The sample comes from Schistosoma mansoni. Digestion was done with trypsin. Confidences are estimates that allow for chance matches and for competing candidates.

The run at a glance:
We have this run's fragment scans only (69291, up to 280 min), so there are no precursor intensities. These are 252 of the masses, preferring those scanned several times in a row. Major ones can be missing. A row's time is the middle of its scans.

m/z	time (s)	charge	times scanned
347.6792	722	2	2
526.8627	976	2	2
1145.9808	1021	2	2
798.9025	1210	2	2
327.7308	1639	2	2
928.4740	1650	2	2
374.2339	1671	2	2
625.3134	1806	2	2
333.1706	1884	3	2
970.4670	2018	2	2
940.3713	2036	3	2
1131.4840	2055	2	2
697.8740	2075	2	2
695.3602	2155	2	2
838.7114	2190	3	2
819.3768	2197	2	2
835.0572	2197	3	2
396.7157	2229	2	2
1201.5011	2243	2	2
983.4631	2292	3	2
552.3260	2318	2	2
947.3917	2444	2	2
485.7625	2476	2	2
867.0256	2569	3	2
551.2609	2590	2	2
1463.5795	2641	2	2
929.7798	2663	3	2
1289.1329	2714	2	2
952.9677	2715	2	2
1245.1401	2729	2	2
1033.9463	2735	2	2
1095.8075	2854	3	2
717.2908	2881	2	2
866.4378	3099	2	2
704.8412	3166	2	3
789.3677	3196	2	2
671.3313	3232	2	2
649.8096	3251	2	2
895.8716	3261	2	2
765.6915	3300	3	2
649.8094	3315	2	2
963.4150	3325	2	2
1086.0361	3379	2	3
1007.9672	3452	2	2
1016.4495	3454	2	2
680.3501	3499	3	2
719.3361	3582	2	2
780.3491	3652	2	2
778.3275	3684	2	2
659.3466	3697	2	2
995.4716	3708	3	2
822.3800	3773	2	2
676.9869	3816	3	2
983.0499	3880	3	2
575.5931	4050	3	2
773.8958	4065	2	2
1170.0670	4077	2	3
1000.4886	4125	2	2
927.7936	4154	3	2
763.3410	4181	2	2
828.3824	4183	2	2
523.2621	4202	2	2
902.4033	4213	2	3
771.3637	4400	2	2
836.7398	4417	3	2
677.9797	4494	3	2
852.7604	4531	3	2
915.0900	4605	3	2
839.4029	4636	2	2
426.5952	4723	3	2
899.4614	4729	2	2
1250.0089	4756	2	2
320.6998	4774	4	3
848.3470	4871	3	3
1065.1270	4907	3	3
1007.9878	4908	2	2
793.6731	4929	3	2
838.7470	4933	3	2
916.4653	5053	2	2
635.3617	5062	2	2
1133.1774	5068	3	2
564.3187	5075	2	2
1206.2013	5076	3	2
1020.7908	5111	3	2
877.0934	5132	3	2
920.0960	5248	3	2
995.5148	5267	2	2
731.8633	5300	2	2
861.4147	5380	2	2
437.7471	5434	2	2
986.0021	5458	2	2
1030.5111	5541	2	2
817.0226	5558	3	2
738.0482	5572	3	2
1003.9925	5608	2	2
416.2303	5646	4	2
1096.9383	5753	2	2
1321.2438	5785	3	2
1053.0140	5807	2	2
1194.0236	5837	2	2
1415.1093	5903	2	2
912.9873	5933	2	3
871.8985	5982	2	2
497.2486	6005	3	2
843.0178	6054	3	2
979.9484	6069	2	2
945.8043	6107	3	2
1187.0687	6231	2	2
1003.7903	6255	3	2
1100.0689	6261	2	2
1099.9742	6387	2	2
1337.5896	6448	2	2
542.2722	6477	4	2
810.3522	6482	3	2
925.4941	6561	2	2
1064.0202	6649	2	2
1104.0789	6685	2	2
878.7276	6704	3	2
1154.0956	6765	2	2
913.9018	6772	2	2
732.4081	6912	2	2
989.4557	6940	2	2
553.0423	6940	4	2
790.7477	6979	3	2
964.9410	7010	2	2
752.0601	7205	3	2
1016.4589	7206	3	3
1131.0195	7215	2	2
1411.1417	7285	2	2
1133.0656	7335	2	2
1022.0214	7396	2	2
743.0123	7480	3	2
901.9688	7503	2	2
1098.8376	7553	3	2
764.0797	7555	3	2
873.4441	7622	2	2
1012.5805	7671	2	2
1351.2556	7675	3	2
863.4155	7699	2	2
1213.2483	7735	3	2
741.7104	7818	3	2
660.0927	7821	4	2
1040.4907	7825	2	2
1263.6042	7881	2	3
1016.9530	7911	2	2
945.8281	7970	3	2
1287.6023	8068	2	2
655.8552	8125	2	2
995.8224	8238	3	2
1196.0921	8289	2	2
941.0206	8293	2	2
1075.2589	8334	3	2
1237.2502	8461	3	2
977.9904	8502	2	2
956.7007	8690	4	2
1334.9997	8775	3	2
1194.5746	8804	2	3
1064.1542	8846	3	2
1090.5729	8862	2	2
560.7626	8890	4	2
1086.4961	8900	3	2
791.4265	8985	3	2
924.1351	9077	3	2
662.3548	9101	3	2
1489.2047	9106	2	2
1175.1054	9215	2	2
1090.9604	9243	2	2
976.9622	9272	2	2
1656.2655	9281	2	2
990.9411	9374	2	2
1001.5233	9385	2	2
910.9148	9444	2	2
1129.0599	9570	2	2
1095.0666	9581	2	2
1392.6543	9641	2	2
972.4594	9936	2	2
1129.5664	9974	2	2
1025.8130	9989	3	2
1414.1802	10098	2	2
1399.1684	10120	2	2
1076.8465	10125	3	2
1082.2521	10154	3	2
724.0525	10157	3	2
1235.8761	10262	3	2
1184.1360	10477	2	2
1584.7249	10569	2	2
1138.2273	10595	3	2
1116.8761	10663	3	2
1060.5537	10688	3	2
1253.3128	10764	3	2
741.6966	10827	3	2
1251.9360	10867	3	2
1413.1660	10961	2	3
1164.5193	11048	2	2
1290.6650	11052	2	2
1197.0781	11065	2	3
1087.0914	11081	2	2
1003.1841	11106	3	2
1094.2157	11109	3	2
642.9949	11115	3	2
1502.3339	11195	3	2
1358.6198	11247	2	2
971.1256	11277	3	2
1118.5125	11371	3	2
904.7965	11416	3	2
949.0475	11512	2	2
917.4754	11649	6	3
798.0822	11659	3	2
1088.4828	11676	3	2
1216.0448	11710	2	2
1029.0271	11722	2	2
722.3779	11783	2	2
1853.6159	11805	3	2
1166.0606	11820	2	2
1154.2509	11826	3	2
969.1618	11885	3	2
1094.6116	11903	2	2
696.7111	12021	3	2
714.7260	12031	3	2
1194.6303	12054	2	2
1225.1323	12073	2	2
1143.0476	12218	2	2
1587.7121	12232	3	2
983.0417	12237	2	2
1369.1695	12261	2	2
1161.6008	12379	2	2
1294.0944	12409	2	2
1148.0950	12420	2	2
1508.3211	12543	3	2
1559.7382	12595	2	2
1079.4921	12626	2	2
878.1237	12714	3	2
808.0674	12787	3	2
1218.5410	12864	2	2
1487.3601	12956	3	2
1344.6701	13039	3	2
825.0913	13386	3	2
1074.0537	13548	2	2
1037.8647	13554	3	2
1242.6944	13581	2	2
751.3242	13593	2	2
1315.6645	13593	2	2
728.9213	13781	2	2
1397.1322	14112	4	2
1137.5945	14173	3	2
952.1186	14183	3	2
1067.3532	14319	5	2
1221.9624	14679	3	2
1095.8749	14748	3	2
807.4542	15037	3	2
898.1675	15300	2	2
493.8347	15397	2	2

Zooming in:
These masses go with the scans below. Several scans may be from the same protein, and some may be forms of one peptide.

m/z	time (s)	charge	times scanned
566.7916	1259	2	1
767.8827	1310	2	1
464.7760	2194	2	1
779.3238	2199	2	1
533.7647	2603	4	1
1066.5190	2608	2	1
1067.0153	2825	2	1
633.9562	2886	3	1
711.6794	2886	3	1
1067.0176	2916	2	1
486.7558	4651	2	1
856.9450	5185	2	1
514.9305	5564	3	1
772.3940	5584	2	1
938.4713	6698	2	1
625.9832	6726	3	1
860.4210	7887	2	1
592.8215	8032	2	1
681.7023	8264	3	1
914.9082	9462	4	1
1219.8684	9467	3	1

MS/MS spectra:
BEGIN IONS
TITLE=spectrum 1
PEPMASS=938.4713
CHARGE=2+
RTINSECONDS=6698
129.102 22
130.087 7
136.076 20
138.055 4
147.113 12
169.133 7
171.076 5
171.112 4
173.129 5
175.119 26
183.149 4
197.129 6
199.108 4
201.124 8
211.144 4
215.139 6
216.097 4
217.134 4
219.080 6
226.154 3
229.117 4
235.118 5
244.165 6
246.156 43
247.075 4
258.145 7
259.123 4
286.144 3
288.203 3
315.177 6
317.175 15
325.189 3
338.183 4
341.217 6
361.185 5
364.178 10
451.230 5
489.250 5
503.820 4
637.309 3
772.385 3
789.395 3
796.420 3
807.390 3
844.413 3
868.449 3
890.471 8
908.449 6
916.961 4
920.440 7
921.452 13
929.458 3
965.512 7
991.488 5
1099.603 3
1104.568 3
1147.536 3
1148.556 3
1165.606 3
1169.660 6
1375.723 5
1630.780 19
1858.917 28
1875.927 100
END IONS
Assigned peaks: 175.119 (y1), 246.156 (y2), 361.185 (y3), 637.309 (b10++), 772.385 (b6), 789.395 (y6), 807.390 (b13-NH3++), 929.458 (prec-H2O++), 991.488 (y8), 1104.568 (y9), 1630.780 (b13), 1875.927 (prec)
Rank 1: RETFTHLTTWLEDAR
ID confidence: 99%
Source protein: Putative rab-2,4,14 (G4VRU0)

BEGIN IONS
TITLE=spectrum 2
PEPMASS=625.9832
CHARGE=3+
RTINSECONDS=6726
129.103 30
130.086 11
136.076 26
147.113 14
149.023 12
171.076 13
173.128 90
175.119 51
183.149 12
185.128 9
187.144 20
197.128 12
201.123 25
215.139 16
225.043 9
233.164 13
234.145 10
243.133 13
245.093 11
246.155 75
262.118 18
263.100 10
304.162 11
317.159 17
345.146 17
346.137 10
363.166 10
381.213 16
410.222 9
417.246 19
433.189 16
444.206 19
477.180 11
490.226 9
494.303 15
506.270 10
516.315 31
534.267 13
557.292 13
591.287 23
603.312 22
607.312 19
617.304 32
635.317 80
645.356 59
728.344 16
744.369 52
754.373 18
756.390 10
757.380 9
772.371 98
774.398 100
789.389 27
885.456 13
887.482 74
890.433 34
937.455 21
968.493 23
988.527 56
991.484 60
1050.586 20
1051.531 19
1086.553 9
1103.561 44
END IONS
The same neutral mass as scan 1, in a different charge state and at about the same time. Shared peaks include scan 1's b6, y1, y2, y6 and y8.
Assigned peaks: 175.119 (y1), 246.155 (y2), 490.226 (y4), 506.270 (a4), 534.267 (b4), 603.312 (y5), 617.304 (b5-H2O), 635.317 (b5), 772.371 (b6), 789.389 (y6), 885.456 (b7), 890.433 (y7), 968.493 (b8-H2O), 991.484 (y8), 1086.553 (y9-H2O)
Rank 1: RETFTHLTTWLEDAR
ID confidence: 99%
Source protein: Putative rab-2,4,14 (G4VRU0)

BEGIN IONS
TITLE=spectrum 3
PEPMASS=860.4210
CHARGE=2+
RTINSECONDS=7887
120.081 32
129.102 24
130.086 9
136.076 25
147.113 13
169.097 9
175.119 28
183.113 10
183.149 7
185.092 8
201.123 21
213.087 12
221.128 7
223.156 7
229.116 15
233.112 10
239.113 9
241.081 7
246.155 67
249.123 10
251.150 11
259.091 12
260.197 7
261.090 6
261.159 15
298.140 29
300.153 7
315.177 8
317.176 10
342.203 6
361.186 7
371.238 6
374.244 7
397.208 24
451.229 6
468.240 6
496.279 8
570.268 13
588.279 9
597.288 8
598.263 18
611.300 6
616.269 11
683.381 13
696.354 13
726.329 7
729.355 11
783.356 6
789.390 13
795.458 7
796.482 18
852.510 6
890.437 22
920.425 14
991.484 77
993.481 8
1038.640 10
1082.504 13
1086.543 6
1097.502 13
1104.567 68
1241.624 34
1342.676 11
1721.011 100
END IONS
Relative to scan 2, this peptide measures about 156.10 Da lighter. Shared peaks include that scan's y1, y2, y6, y7 and y8. Shifted by that mass: that scan's b6 to 616.269 (b5 here), b7 to 729.355 (b6 here).
Assigned peaks: 120.081 (imm F), 175.119 (y1), 213.087 (b2-H2O), 246.155 (y2), 361.186 (y3), 588.279 (a5), 598.263 (b5-H2O), 616.269 (b5), 729.355 (b6), 789.390 (y6), 890.437 (y7), 991.484 (y8), 1104.567 (y9), 1241.624 (y10), 1342.676 (y11)
Rank 1: ETFTHLTTWLEDAR
ID confidence: 99%
Source protein: Putative rab-2,4,14 (G4VRU0)

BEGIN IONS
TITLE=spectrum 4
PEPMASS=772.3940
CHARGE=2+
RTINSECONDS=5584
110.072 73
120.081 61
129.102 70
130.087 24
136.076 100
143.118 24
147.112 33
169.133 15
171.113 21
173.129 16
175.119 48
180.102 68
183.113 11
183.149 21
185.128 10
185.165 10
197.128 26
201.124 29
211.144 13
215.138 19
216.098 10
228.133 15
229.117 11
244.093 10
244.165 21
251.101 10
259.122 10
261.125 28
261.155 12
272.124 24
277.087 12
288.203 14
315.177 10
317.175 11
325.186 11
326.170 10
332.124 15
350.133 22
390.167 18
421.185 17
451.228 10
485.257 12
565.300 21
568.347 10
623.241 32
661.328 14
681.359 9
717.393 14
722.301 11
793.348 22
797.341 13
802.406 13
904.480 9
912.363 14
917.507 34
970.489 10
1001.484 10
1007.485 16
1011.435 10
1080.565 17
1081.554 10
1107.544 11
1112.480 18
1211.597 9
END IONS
Assigned peaks: 120.081 (imm F), 136.076 (imm Y), 175.119 (y1), 332.124 (b3-H2O), 350.133 (b3), 717.393 (y6), 917.507 (y8), 1080.565 (y9)
Rank 1: FSDLYSLKEEVGR isolated at M+1
ID confidence: 75%
Source protein: calcium/calmodulin-dependent protein kinase (A0A3Q0KCB8), if the peptide is right

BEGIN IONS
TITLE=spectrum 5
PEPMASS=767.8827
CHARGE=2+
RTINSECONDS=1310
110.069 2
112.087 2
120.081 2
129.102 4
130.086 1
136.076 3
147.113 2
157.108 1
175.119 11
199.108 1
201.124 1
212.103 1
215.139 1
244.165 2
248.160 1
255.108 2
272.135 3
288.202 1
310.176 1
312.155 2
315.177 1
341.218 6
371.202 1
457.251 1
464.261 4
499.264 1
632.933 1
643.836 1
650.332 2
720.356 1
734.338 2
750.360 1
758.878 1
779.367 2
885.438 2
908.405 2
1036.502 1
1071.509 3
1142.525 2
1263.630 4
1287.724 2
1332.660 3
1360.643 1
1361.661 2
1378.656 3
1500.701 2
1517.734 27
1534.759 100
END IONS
Assigned peaks: 112.087 (imm R-NH3), 120.081 (imm F), 157.108 (y1-H2O), 175.119 (y1), 255.108 (b2-NH3), 272.135 (b2), 371.202 (b3), 464.261 (y4), 499.264 (b4), 650.332 (y6), 758.878 (prec-H2O++), 779.367 (y7), 885.438 (b7), 908.405 (y8), 1036.502 (y9), 1071.509 (b9), 1142.525 (b10), 1263.630 (y11), 1332.660 (a12), 1360.643 (b12), 1378.656 (y12), 1534.759 (prec)
Rank 1: RDVQKEEGEAFAR
ID confidence: 99%
Source protein: Putative rab-2,4,14 (G4VRU0)

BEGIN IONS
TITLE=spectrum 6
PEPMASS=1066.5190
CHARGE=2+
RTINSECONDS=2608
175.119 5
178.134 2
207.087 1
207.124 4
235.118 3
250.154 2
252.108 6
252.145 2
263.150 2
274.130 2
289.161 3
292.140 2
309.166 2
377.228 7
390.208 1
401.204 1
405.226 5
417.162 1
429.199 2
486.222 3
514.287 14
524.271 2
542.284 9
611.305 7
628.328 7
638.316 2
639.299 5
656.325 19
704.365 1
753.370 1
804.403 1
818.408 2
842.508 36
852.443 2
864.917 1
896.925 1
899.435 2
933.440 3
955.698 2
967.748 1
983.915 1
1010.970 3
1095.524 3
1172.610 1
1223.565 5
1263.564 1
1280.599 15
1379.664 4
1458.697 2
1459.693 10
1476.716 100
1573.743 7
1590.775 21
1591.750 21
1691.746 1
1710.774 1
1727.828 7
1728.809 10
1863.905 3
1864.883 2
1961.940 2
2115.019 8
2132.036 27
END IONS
Assigned peaks: 175.119 (y1), 207.124 (PH-CO internal), 235.118 (PH internal), 250.154 (b3-H2O), 252.108 (HN internal), 289.161 (y2), 292.140 (GPH internal), 377.228 (a4), 390.208 (y3), 405.226 (b4), 429.199 (GPHH internal), 486.222 (PHHN internal), 514.287 (a5), 524.271 (b5-H2O), 542.284 (b5), 628.328 (a6), 638.316 (b6-H2O), 639.299 (b6-NH3), 656.325 (b6), 704.365 (y6), 753.370 (b7), 818.408 (y7), 852.443 (b8), 1095.524 (y9), 1223.565 (y11), 1263.564 (y12-NH3), 1280.599 (y12), 1379.664 (y13), 1458.697 (y14-H2O), 1459.693 (y14-NH3), 1476.716 (y14), 1573.743 (y15-NH3), 1590.775 (y15), 1710.774 (y16-NH3), 1727.828 (y16), 1864.883 (y17), 1961.940 (y18), 2132.036 (prec)
Rank 1: LGPHHNPVGGAYNNSNLTNR
ID confidence: 99%
Source protein: Putative rab-2,4,14 (G4VRU0)

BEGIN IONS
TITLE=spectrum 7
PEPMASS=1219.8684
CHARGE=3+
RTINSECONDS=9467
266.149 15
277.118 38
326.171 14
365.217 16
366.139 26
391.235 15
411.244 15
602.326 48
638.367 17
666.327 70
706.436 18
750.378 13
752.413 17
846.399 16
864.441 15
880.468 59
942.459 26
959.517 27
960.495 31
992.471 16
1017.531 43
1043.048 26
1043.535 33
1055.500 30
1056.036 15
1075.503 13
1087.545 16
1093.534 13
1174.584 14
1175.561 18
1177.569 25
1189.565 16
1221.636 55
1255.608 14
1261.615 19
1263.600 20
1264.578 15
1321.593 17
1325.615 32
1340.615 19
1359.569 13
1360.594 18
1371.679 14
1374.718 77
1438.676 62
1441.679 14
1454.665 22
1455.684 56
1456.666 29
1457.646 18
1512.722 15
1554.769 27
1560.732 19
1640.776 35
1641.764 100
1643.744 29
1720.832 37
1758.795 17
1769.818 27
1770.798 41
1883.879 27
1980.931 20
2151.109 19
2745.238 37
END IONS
Assigned peaks: 277.118 (b2), 411.244 (y3), 638.367 (y5), 752.413 (y6), 880.468 (y7), 1017.531 (y8), 1177.569 (y9), 1263.600 (y20-NH3++), 1340.615 (y10), 1454.665 (y11), 1456.666 (y24-H2O++), 1640.776 (y13), 1769.818 (y14)
Rank 1: EFYSEADASNC(+57.02)MQQIIESVNYC(+57.02)HQNNIVHR isolated at M+1
ID confidence: 30%
Other contenders: EFYSEADASNC(+57.02)MQQIIESVN(+0.98)YC(+57.02)HQNNIVHR - 25%; EFYSEADASN(+0.98)C(+57.02)MQQIIESVNYC(+57.02)HQNNIVHR - 5%
Source protein: calcium/calmodulin-dependent protein kinase (A0A3Q0KCB8), if the peptide is right

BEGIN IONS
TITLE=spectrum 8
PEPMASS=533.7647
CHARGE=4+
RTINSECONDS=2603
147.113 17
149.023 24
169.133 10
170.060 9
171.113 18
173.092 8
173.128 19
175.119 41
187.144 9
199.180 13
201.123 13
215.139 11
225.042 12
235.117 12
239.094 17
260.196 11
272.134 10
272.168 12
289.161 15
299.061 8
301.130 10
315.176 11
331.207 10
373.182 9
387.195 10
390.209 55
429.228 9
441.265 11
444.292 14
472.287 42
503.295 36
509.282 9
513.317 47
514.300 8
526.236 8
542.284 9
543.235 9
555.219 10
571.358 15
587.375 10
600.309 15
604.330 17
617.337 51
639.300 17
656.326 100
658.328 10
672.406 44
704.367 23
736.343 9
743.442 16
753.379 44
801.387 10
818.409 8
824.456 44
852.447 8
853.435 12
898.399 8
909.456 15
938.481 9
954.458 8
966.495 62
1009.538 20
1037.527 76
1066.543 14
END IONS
The same neutral mass as scan 6, at another charge and at about the same time. Shared peaks include that scan's b6, b7, b8, y1, y2, y3, y6 and y7.
Assigned peaks: 171.113 (b2), 175.119 (y1), 187.144 (LT-CO internal), 215.139 (LT internal), 235.117 (PH internal), 272.134 (y2-NH3), 289.161 (y2), 373.182 (y3-NH3), 390.209 (y3), 503.295 (y4), 542.284 (b5), 600.309 (y5-NH3), 617.337 (y5), 639.300 (b6-NH3), 656.326 (b6), 704.367 (y6), 753.379 (b7), 801.387 (y7-NH3), 818.409 (y7), 824.456 (a8), 852.447 (b8), 966.495 (b10), 1009.538 (a11), 1037.527 (b11)
Rank 1: LGPHHNPVGGAYNNSNLTNR
ID confidence: 99%
Source protein: Putative rab-2,4,14 (G4VRU0)

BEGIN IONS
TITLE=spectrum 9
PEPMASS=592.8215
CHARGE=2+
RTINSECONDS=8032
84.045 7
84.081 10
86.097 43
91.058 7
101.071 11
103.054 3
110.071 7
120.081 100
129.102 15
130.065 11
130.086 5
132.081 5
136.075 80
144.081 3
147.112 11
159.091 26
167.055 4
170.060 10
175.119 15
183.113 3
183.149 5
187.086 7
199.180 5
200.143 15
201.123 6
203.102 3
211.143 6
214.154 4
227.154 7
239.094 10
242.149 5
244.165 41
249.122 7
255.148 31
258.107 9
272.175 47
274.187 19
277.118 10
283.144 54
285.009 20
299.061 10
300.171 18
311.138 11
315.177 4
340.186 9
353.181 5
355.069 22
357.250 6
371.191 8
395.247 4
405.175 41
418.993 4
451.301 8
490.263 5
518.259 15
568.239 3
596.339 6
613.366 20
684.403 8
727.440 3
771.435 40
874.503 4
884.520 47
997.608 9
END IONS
Assigned peaks: 84.045 (imm E-H2O), 84.081 (imm K-NH3), 86.097 (imm L/I), 101.071 (imm Q), 120.081 (imm F), 129.102 (y1-H2O), 130.086 (y1-NH3), 136.075 (imm Y), 147.112 (y1), 227.154 (y4-NH3++), 244.165 (y2), 283.144 (a2), 311.138 (b2), 353.181 (EQI-H2O internal), 357.250 (y3), 371.191 (EQI internal), 405.175 (FEQ internal), 518.259 (FEQI internal), 568.239 (YFEQ internal), 727.440 (y6), 874.503 (y7)
Rank 1: FYFEQIIPK
ID confidence: 99%
Source protein: calcium/calmodulin-dependent protein kinase (A0A3Q0KCB8)
Likely also present: WLISAPLEVR, 2+, precursor 592.35. Ions: 175.119 (y1), 274.187 (y2), 300.171 (b2), 613.366 (y5), 684.403 (y6), 771.435 (y7), 884.520 (y8), 997.608 (y9)

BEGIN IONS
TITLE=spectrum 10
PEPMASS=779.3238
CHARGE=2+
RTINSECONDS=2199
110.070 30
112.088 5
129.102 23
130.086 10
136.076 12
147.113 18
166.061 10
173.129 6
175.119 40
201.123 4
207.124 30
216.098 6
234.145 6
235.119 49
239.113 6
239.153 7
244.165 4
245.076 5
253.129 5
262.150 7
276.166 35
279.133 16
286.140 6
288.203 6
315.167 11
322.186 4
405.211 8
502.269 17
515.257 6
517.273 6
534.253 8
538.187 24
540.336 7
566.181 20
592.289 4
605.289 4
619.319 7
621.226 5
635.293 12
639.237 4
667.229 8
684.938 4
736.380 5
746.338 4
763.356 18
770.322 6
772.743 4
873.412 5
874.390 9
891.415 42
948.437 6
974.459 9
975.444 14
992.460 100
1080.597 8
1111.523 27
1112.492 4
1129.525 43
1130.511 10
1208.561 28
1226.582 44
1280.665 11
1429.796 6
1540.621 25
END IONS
Assigned peaks: 110.070 (imm H), 112.088 (imm R-NH3), 175.119 (y1), 207.124 (PH-CO internal), 235.119 (PH internal), 239.113 (HT internal), 276.166 (y2), 405.211 (y3), 534.253 (y4), 538.187 (a5), 566.181 (b5), 605.289 (y10-NH3++), 635.293 (y5), 639.237 (a6), 667.229 (b6), 746.338 (y6-NH3), 763.356 (y6), 770.322 (prec-H2O++), 873.412 (y7-H2O), 874.390 (y7-NH3), 891.415 (y7), 974.459 (y8-H2O), 975.444 (y8-NH3), 992.460 (y8), 1111.523 (y9-H2O), 1112.492 (y9-NH3), 1129.525 (y9), 1208.561 (y10-H2O), 1226.582 (y10)
Rank 1: C(+39.99)GMPHTQQTEETR
ID confidence: 70%
Source protein: calcium/calmodulin-dependent protein kinase (A0A3Q0KCB8), if the peptide is right

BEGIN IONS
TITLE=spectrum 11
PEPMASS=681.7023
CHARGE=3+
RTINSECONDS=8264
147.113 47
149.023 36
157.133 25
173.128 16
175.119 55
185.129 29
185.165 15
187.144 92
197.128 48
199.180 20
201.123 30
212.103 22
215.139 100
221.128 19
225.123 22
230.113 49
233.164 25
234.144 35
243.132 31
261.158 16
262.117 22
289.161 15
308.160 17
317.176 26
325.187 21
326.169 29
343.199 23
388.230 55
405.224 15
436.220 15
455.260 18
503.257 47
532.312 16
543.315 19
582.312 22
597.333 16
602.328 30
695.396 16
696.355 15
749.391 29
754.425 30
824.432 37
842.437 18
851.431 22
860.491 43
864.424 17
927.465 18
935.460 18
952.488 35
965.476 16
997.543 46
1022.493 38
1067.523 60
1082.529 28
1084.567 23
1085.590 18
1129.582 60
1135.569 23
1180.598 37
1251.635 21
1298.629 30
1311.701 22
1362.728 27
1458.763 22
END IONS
Assigned peaks: 147.113 (y1), 215.139 (a2), 225.123 (b2-H2O), 234.144 (y2), 243.132 (b2), 325.187 (LTQ-H2O internal), 326.169 (b3-H2O), 343.199 (LTQ internal), 503.257 (QLFN internal), 532.312 (y5), 860.491 (y8), 997.543 (y9), 1084.567 (y10), 1311.701 (y12), 1458.763 (y13)
Rank 1: ELTQLFNLSHSQLGQLSK
ID confidence: 99%
Source protein: Syntaxin, putative (A0A5K4EPH1)

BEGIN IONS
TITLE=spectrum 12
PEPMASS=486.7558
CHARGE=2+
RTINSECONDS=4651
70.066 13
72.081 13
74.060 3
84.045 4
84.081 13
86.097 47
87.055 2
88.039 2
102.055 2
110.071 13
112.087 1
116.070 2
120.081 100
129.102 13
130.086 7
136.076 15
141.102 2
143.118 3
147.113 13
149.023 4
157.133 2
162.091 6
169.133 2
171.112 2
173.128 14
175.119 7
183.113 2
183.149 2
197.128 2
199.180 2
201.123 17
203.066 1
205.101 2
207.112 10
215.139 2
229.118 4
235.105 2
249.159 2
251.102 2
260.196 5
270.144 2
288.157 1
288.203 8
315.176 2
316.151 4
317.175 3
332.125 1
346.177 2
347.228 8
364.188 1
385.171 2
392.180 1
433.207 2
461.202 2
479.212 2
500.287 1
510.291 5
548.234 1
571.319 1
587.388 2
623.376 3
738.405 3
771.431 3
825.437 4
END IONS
Assigned peaks: 84.081 (imm K-NH3), 86.097 (imm L/I), 88.039 (imm D), 120.081 (imm F), 129.102 (y1-H2O), 130.086 (y1-NH3), 136.076 (imm Y), 147.113 (y1), 173.128 (SL-CO internal), 183.113 (SL-H2O internal), 201.123 (SL internal), 203.066 (SD internal), 207.112 (a2), 229.118 (DL internal), 235.105 (b2), 251.102 (YS internal), 260.196 (y2), 316.151 (SDL internal), 332.125 (b3-H2O), 346.177 (LYS-H2O internal), 347.228 (y3), 364.188 (LYS internal), 392.180 (DLY internal), 479.212 (SDLY internal), 510.291 (y4), 623.376 (y5), 738.405 (y6), 825.437 (y7)
Rank 1: FSDLYSLK
ID confidence: 99%
Source protein: calcium/calmodulin-dependent protein kinase (A0A3Q0KCB8)

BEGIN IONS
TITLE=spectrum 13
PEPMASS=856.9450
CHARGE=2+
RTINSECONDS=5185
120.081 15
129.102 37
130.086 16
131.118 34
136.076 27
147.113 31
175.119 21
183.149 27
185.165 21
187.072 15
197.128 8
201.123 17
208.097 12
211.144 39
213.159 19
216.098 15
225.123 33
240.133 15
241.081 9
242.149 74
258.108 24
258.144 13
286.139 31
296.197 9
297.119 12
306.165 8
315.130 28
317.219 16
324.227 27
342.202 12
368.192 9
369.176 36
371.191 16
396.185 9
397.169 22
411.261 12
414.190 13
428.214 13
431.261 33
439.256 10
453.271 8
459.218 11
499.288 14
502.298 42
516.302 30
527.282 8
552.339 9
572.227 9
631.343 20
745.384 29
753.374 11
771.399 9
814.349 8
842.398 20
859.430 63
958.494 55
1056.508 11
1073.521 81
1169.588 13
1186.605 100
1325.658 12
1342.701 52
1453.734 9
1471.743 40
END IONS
Assigned peaks: 129.102 (y1-H2O), 130.086 (y1-NH3), 147.113 (y1), 185.165 (VL-CO internal), 187.072 (EG internal), 213.159 (VL internal), 225.123 (b2-NH3), 242.149 (b2), 258.108 (QE internal), 286.139 (EGV internal), 297.119 (QEG-H2O internal), 315.130 (QEG internal), 317.219 (y3), 371.191 (b3), 428.214 (b4), 431.261 (y4), 499.288 (a5), 502.298 (y5), 527.282 (b5), 631.343 (y6), 745.384 (y7), 842.398 (y8-NH3), 859.430 (y8), 958.494 (y9), 1073.521 (y10), 1169.588 (y11-NH3), 1186.605 (y11), 1325.658 (y13-NH3), 1342.701 (y13), 1453.734 (y14-H2O), 1471.743 (y14)
Rank 1: IQEGVLDVNNEANGIK
ID confidence: 99%
Source protein: Putative rab-2,4,14 (G4VRU0)

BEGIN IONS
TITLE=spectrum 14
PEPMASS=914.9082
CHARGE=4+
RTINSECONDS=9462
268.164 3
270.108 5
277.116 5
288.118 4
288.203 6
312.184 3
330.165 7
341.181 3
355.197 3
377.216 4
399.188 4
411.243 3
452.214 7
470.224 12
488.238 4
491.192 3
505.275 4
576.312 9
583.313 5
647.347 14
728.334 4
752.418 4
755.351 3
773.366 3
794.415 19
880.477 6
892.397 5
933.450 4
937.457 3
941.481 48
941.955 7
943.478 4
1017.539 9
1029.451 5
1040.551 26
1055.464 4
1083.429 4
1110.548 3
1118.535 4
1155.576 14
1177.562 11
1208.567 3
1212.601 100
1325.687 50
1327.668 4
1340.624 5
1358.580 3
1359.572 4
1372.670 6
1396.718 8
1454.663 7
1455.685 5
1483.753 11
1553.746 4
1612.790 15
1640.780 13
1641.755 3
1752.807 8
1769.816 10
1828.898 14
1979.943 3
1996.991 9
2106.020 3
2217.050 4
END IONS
Assigned peaks: 277.116 (b2), 312.184 (y2), 411.243 (y3), 752.418 (y6), 880.477 (y7), 933.450 (y15-NH3++), 941.955 (y15++), 1017.539 (y8), 1177.562 (y9), 1340.624 (y10), 1454.663 (y11), 1553.746 (y12), 1640.780 (y13), 1752.807 (y14-NH3), 1769.816 (y14), 2106.020 (y17-H2O)
Rank 1: EFYSEADASNC(+57.02)MQQIIESVNYC(+57.02)HQNNIVHR
ID confidence: 90%
Source protein: calcium/calmodulin-dependent protein kinase (A0A3Q0KCB8)

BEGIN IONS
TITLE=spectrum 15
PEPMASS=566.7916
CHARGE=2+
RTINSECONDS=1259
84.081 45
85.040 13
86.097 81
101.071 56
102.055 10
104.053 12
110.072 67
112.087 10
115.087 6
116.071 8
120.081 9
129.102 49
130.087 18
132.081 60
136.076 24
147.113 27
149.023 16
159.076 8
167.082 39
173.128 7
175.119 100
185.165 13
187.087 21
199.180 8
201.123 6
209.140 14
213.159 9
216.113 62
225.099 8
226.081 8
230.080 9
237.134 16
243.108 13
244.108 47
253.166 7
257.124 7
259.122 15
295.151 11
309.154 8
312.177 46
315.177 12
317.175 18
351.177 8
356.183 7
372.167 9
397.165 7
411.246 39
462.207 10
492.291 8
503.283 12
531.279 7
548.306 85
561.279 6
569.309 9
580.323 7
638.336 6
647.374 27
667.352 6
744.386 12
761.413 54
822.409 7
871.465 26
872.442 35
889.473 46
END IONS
Assigned peaks: 101.071 (imm Q), 110.072 (imm H), 112.087 (imm R-NH3), 175.119 (y1), 209.140 (VH-CO internal), 216.113 (a2), 237.134 (VH internal), 243.108 (QN internal), 244.108 (b2), 295.151 (y2-NH3), 312.177 (y2), 351.177 (NVH internal), 372.167 (b3), 411.246 (y3), 531.279 (y4-NH3), 548.306 (y4), 647.374 (y5), 744.386 (y6-NH3), 761.413 (y6), 872.442 (y7-NH3), 889.473 (y7)
Rank 1: GWQNVHVHR
ID confidence: 99%
Source protein: calcium/calmodulin-dependent protein kinase (A0A3Q0KCB8)

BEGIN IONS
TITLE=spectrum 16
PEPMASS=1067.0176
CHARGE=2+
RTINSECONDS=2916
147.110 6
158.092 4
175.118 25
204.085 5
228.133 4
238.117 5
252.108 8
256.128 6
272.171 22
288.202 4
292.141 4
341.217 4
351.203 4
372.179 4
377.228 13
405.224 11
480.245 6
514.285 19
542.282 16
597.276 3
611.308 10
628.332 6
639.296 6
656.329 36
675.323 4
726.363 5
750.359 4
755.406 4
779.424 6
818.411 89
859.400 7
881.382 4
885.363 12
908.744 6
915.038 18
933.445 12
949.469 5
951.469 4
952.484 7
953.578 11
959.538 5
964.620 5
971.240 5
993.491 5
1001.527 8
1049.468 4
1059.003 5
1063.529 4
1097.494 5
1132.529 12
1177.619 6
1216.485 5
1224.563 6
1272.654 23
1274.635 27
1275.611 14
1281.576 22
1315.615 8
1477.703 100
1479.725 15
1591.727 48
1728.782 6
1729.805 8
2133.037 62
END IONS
Relative to scan 8, the neutral mass is about 0.99 Da heavier. The peaks in common include that scan's b5, b6, y1 and y7.
Assigned peaks: 158.092 (y1-NH3), 175.118 (y1), 228.133 (NL internal), 252.108 (HN internal), 292.141 (GPH internal), 372.179 (PHH internal), 377.228 (a4), 405.224 (b4), 514.285 (a5), 542.282 (b5), 628.332 (a6), 639.296 (b6-NH3), 656.329 (b6), 818.411 (y7), 933.445 (y8), 949.469 (b10-NH3), 1224.563 (y11), 1281.576 (y12), 1315.615 (b13), 1477.703 (y14), 1591.727 (y15), 1728.782 (y16)
Rank 1: LGPHHNPVGGAYN(+0.98)NSNLTNR
ID confidence: 90%
Source protein: Putative rab-2,4,14 (G4VRU0)

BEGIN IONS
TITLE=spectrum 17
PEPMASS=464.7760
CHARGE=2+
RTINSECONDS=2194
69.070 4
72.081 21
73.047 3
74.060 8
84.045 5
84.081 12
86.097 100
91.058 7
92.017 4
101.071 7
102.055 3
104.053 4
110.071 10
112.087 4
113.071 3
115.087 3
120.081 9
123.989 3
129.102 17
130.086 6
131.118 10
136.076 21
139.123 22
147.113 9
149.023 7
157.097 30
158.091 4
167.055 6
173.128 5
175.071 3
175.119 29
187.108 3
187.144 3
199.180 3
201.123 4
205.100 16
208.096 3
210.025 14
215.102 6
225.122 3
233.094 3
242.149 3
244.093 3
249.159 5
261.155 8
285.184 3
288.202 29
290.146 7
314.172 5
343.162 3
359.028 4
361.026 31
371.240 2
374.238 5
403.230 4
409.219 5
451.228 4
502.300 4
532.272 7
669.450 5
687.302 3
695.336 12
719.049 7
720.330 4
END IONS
Assigned peaks: 72.081 (imm V), 84.045 (imm Q-NH3), 84.081 (imm K-NH3), 86.097 (imm L/I), 101.071 (imm Q), 129.102 (y1-H2O), 130.086 (y1-NH3), 147.113 (y1), 225.122 (b2-NH3), 242.149 (b2), 261.155 (y2), 314.172 (DVV internal), 343.162 (QDV internal), 374.238 (y3)
Rank 1: IQDVVLNK
ID confidence: 98%
Source protein: Trans-golgi protein gmx33-related (G4VF21)

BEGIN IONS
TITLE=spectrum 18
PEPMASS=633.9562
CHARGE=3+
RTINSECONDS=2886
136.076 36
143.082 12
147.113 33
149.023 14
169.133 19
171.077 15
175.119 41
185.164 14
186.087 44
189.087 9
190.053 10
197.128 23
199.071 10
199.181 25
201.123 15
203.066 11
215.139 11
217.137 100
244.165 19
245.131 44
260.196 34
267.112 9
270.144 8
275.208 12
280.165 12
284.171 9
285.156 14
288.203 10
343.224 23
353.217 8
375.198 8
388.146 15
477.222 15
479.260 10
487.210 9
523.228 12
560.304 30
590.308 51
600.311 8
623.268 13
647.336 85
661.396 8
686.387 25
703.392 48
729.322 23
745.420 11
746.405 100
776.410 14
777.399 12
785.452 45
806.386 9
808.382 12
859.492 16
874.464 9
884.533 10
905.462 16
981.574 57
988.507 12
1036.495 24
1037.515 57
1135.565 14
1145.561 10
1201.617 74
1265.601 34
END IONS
Assigned peaks: 147.113 (y1), 189.087 (a2), 199.071 (b2-H2O), 275.208 (y2), 776.410 (y7), 905.462 (y8), 1036.495 (y9), 1135.565 (y10)
Rank 1: ESSDSSTAVMEDSADIKK
ID confidence: 90%
Source protein: calcium/calmodulin-dependent protein kinase (A0A3Q0KCB8)

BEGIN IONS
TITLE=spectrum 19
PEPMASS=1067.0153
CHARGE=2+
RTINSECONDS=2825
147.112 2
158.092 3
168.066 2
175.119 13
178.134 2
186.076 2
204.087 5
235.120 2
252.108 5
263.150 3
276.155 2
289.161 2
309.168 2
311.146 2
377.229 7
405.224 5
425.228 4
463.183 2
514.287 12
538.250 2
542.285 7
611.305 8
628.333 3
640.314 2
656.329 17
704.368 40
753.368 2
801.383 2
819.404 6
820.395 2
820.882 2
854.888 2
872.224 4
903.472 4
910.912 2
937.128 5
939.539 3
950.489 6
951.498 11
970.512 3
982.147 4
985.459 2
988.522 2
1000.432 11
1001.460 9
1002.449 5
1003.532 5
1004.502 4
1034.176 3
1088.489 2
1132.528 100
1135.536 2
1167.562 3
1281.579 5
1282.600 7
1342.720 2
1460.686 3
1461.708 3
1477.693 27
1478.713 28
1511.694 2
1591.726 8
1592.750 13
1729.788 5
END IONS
The same precursor as scan 16, but 2 min earlier. A modification may sit on another residue here, which would move the fragments between the two sites. Recurring here: that scan's b4, b5, b6, y1, y12, y14 and y15.
Assigned peaks: 158.092 (y1-NH3), 175.119 (y1), 289.161 (y2), 377.229 (a4), 405.224 (b4), 514.287 (a5), 542.285 (b5), 628.333 (a6), 656.329 (b6), 704.368 (y6), 753.368 (b7), 801.383 (y7-H2O), 819.404 (y7), 1001.460 (y19-H2O++), 1281.579 (y12), 1460.686 (y14-NH3), 1477.693 (y14), 1591.726 (y15)
Rank 1: LGPHHNPVGGAYNN(+0.98)SNLTNR
ID confidence: 85%
Source protein: Putative rab-2,4,14 (G4VRU0)

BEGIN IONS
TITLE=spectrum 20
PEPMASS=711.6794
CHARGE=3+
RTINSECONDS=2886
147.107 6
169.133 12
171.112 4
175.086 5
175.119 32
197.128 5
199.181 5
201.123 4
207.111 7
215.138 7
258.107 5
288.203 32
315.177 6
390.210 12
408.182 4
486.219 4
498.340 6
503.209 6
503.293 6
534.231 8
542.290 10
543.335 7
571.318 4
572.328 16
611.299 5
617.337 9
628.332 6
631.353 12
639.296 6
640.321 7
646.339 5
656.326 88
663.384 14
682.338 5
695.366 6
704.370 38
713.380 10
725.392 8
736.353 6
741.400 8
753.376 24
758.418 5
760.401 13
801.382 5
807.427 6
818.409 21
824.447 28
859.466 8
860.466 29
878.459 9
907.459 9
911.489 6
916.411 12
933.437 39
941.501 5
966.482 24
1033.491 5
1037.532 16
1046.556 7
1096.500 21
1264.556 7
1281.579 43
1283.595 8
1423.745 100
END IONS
Same neutral mass as scan 19, in a different charge state. A modification may sit on another residue here, which would move the fragments between the two sites. Shared peaks include scan 19's b6, b7, y1, y6 and y12.
Assigned peaks: 169.133 (PV-CO internal), 171.112 (b2), 175.119 (y1), 197.128 (PV internal), 215.138 (LT internal), 390.210 (y3), 486.219 (PHHN internal), 503.293 (y4), 617.337 (y5), 628.332 (a6), 639.296 (b6-NH3), 656.326 (b6), 682.338 (PHHNPV internal), 704.370 (y6), 736.353 (b7-NH3), 753.376 (b7), 801.382 (y7-NH3), 818.409 (y7), 916.411 (y8-NH3), 933.437 (y8), 966.482 (b10), 1037.532 (b11), 1096.500 (y9), 1264.556 (y12-NH3), 1281.579 (y12)
Rank 1: LGPHHNPVGGAYN(+0.98)NSNLTNR
ID confidence: 95%
Source protein: Putative rab-2,4,14 (G4VRU0)

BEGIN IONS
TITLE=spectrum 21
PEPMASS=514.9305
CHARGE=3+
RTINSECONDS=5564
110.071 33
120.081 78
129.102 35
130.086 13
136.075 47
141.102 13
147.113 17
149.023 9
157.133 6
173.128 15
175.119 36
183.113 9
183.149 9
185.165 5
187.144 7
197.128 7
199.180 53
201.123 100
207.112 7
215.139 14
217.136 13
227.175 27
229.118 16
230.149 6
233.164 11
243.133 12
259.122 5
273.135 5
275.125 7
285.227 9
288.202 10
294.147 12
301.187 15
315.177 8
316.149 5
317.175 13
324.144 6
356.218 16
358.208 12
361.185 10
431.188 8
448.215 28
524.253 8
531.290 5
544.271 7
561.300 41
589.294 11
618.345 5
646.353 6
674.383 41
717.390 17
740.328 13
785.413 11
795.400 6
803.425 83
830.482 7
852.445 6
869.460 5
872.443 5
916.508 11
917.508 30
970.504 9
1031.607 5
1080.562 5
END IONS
Relative to scan 12, the neutral mass is about 570.27 Da heavier. Moved by the same mass: scan 12's y1 to 717.390 (y6 here), y2 to 830.482 (y7 here), y3 to 917.508 (y8 here), y4 to 1080.562 (y9 here).
Assigned peaks: 120.081 (imm F), 136.075 (imm Y), 175.119 (y1), 207.112 (a2), 316.149 (SDL internal), 589.294 (y5), 717.390 (y6), 830.482 (y7), 917.508 (y8), 1080.562 (y9)
Rank 1: FSDLYSLKEEVGR
ID confidence: 99%
Source protein: calcium/calmodulin-dependent protein kinase (A0A3Q0KCB8)
Likely also present: LLEILSGER, 2+, precursor 515.30. Ions: 227.175 (b2), 356.218 (b3), 361.185 (y3), 448.215 (y4), 561.300 (y5), 674.383 (y6), 803.425 (y7), 916.508 (y8)

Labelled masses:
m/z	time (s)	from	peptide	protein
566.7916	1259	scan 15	GWQNVHVHR	calcium/calmodulin-dependent protein kinase (A0A3Q0KCB8)
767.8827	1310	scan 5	RDVQKEEGEAFAR	Putative rab-2,4,14 (G4VRU0)
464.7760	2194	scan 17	IQDVVLNK	Trans-golgi protein gmx33-related (G4VF21)
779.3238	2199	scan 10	C(+39.99)GMPHTQQTEETR (uncertain)	calcium/calmodulin-dependent protein kinase (A0A3Q0KCB8), if the peptide is right
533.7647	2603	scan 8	LGPHHNPVGGAYNNSNLTNR	Putative rab-2,4,14 (G4VRU0)
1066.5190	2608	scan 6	LGPHHNPVGGAYNNSNLTNR	Putative rab-2,4,14 (G4VRU0)
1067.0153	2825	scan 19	LGPHHNPVGGAYNN(+0.98)SNLTNR	Putative rab-2,4,14 (G4VRU0)
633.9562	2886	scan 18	ESSDSSTAVMEDSADIKK	calcium/calmodulin-dependent protein kinase (A0A3Q0KCB8)
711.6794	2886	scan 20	LGPHHNPVGGAYN(+0.98)NSNLTNR	Putative rab-2,4,14 (G4VRU0)
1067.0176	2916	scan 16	LGPHHNPVGGAYN(+0.98)NSNLTNR	Putative rab-2,4,14 (G4VRU0)
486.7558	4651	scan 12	FSDLYSLK	calcium/calmodulin-dependent protein kinase (A0A3Q0KCB8)
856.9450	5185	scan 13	IQEGVLDVNNEANGIK	Putative rab-2,4,14 (G4VRU0)
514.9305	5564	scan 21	FSDLYSLKEEVGR	calcium/calmodulin-dependent protein kinase (A0A3Q0KCB8)
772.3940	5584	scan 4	FSDLYSLKEEVGR isolated at M+1 (uncertain)	calcium/calmodulin-dependent protein kinase (A0A3Q0KCB8), if the peptide is right
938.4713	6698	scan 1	RETFTHLTTWLEDAR	Putative rab-2,4,14 (G4VRU0)
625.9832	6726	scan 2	RETFTHLTTWLEDAR	Putative rab-2,4,14 (G4VRU0)
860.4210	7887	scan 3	ETFTHLTTWLEDAR	Putative rab-2,4,14 (G4VRU0)
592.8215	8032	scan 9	FYFEQIIPK	calcium/calmodulin-dependent protein kinase (A0A3Q0KCB8)
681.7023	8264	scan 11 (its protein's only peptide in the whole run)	ELTQLFNLSHSQLGQLSK	Syntaxin, putative (A0A5K4EPH1) (rests on one peptide)
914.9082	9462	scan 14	EFYSEADASNC(+57.02)MQQIIESVNYC(+57.02)HQNNIVHR	calcium/calmodulin-dependent protein kinase (A0A3Q0KCB8)
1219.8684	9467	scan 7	EFYSEADASNC(+57.02)MQQIIESVNYC(+57.02)HQNNIVHR isolated at M+1 (only a guess)	calcium/calmodulin-dependent protein kinase (A0A3Q0KCB8), if the peptide is right

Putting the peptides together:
- Scans 1, 2, 3, 5, 6, 8, 13, 16, 19 and 20: 5 peptides of Putative rab-2,4,14 (G4VRU0). These scans cover residues 91-105, 127-139 and 171-206 of its 213 residues.
- Scans 9, 12, 14, 15, 18 and 21: 6 peptides of calcium/calmodulin-dependent protein kinase (A0A3Q0KCB8). These scans cover residues 8-20, 104-133, 336-353, 421-429 and 487-495 of its 522 residues. Scans 4, 7 and 10 may belong here too.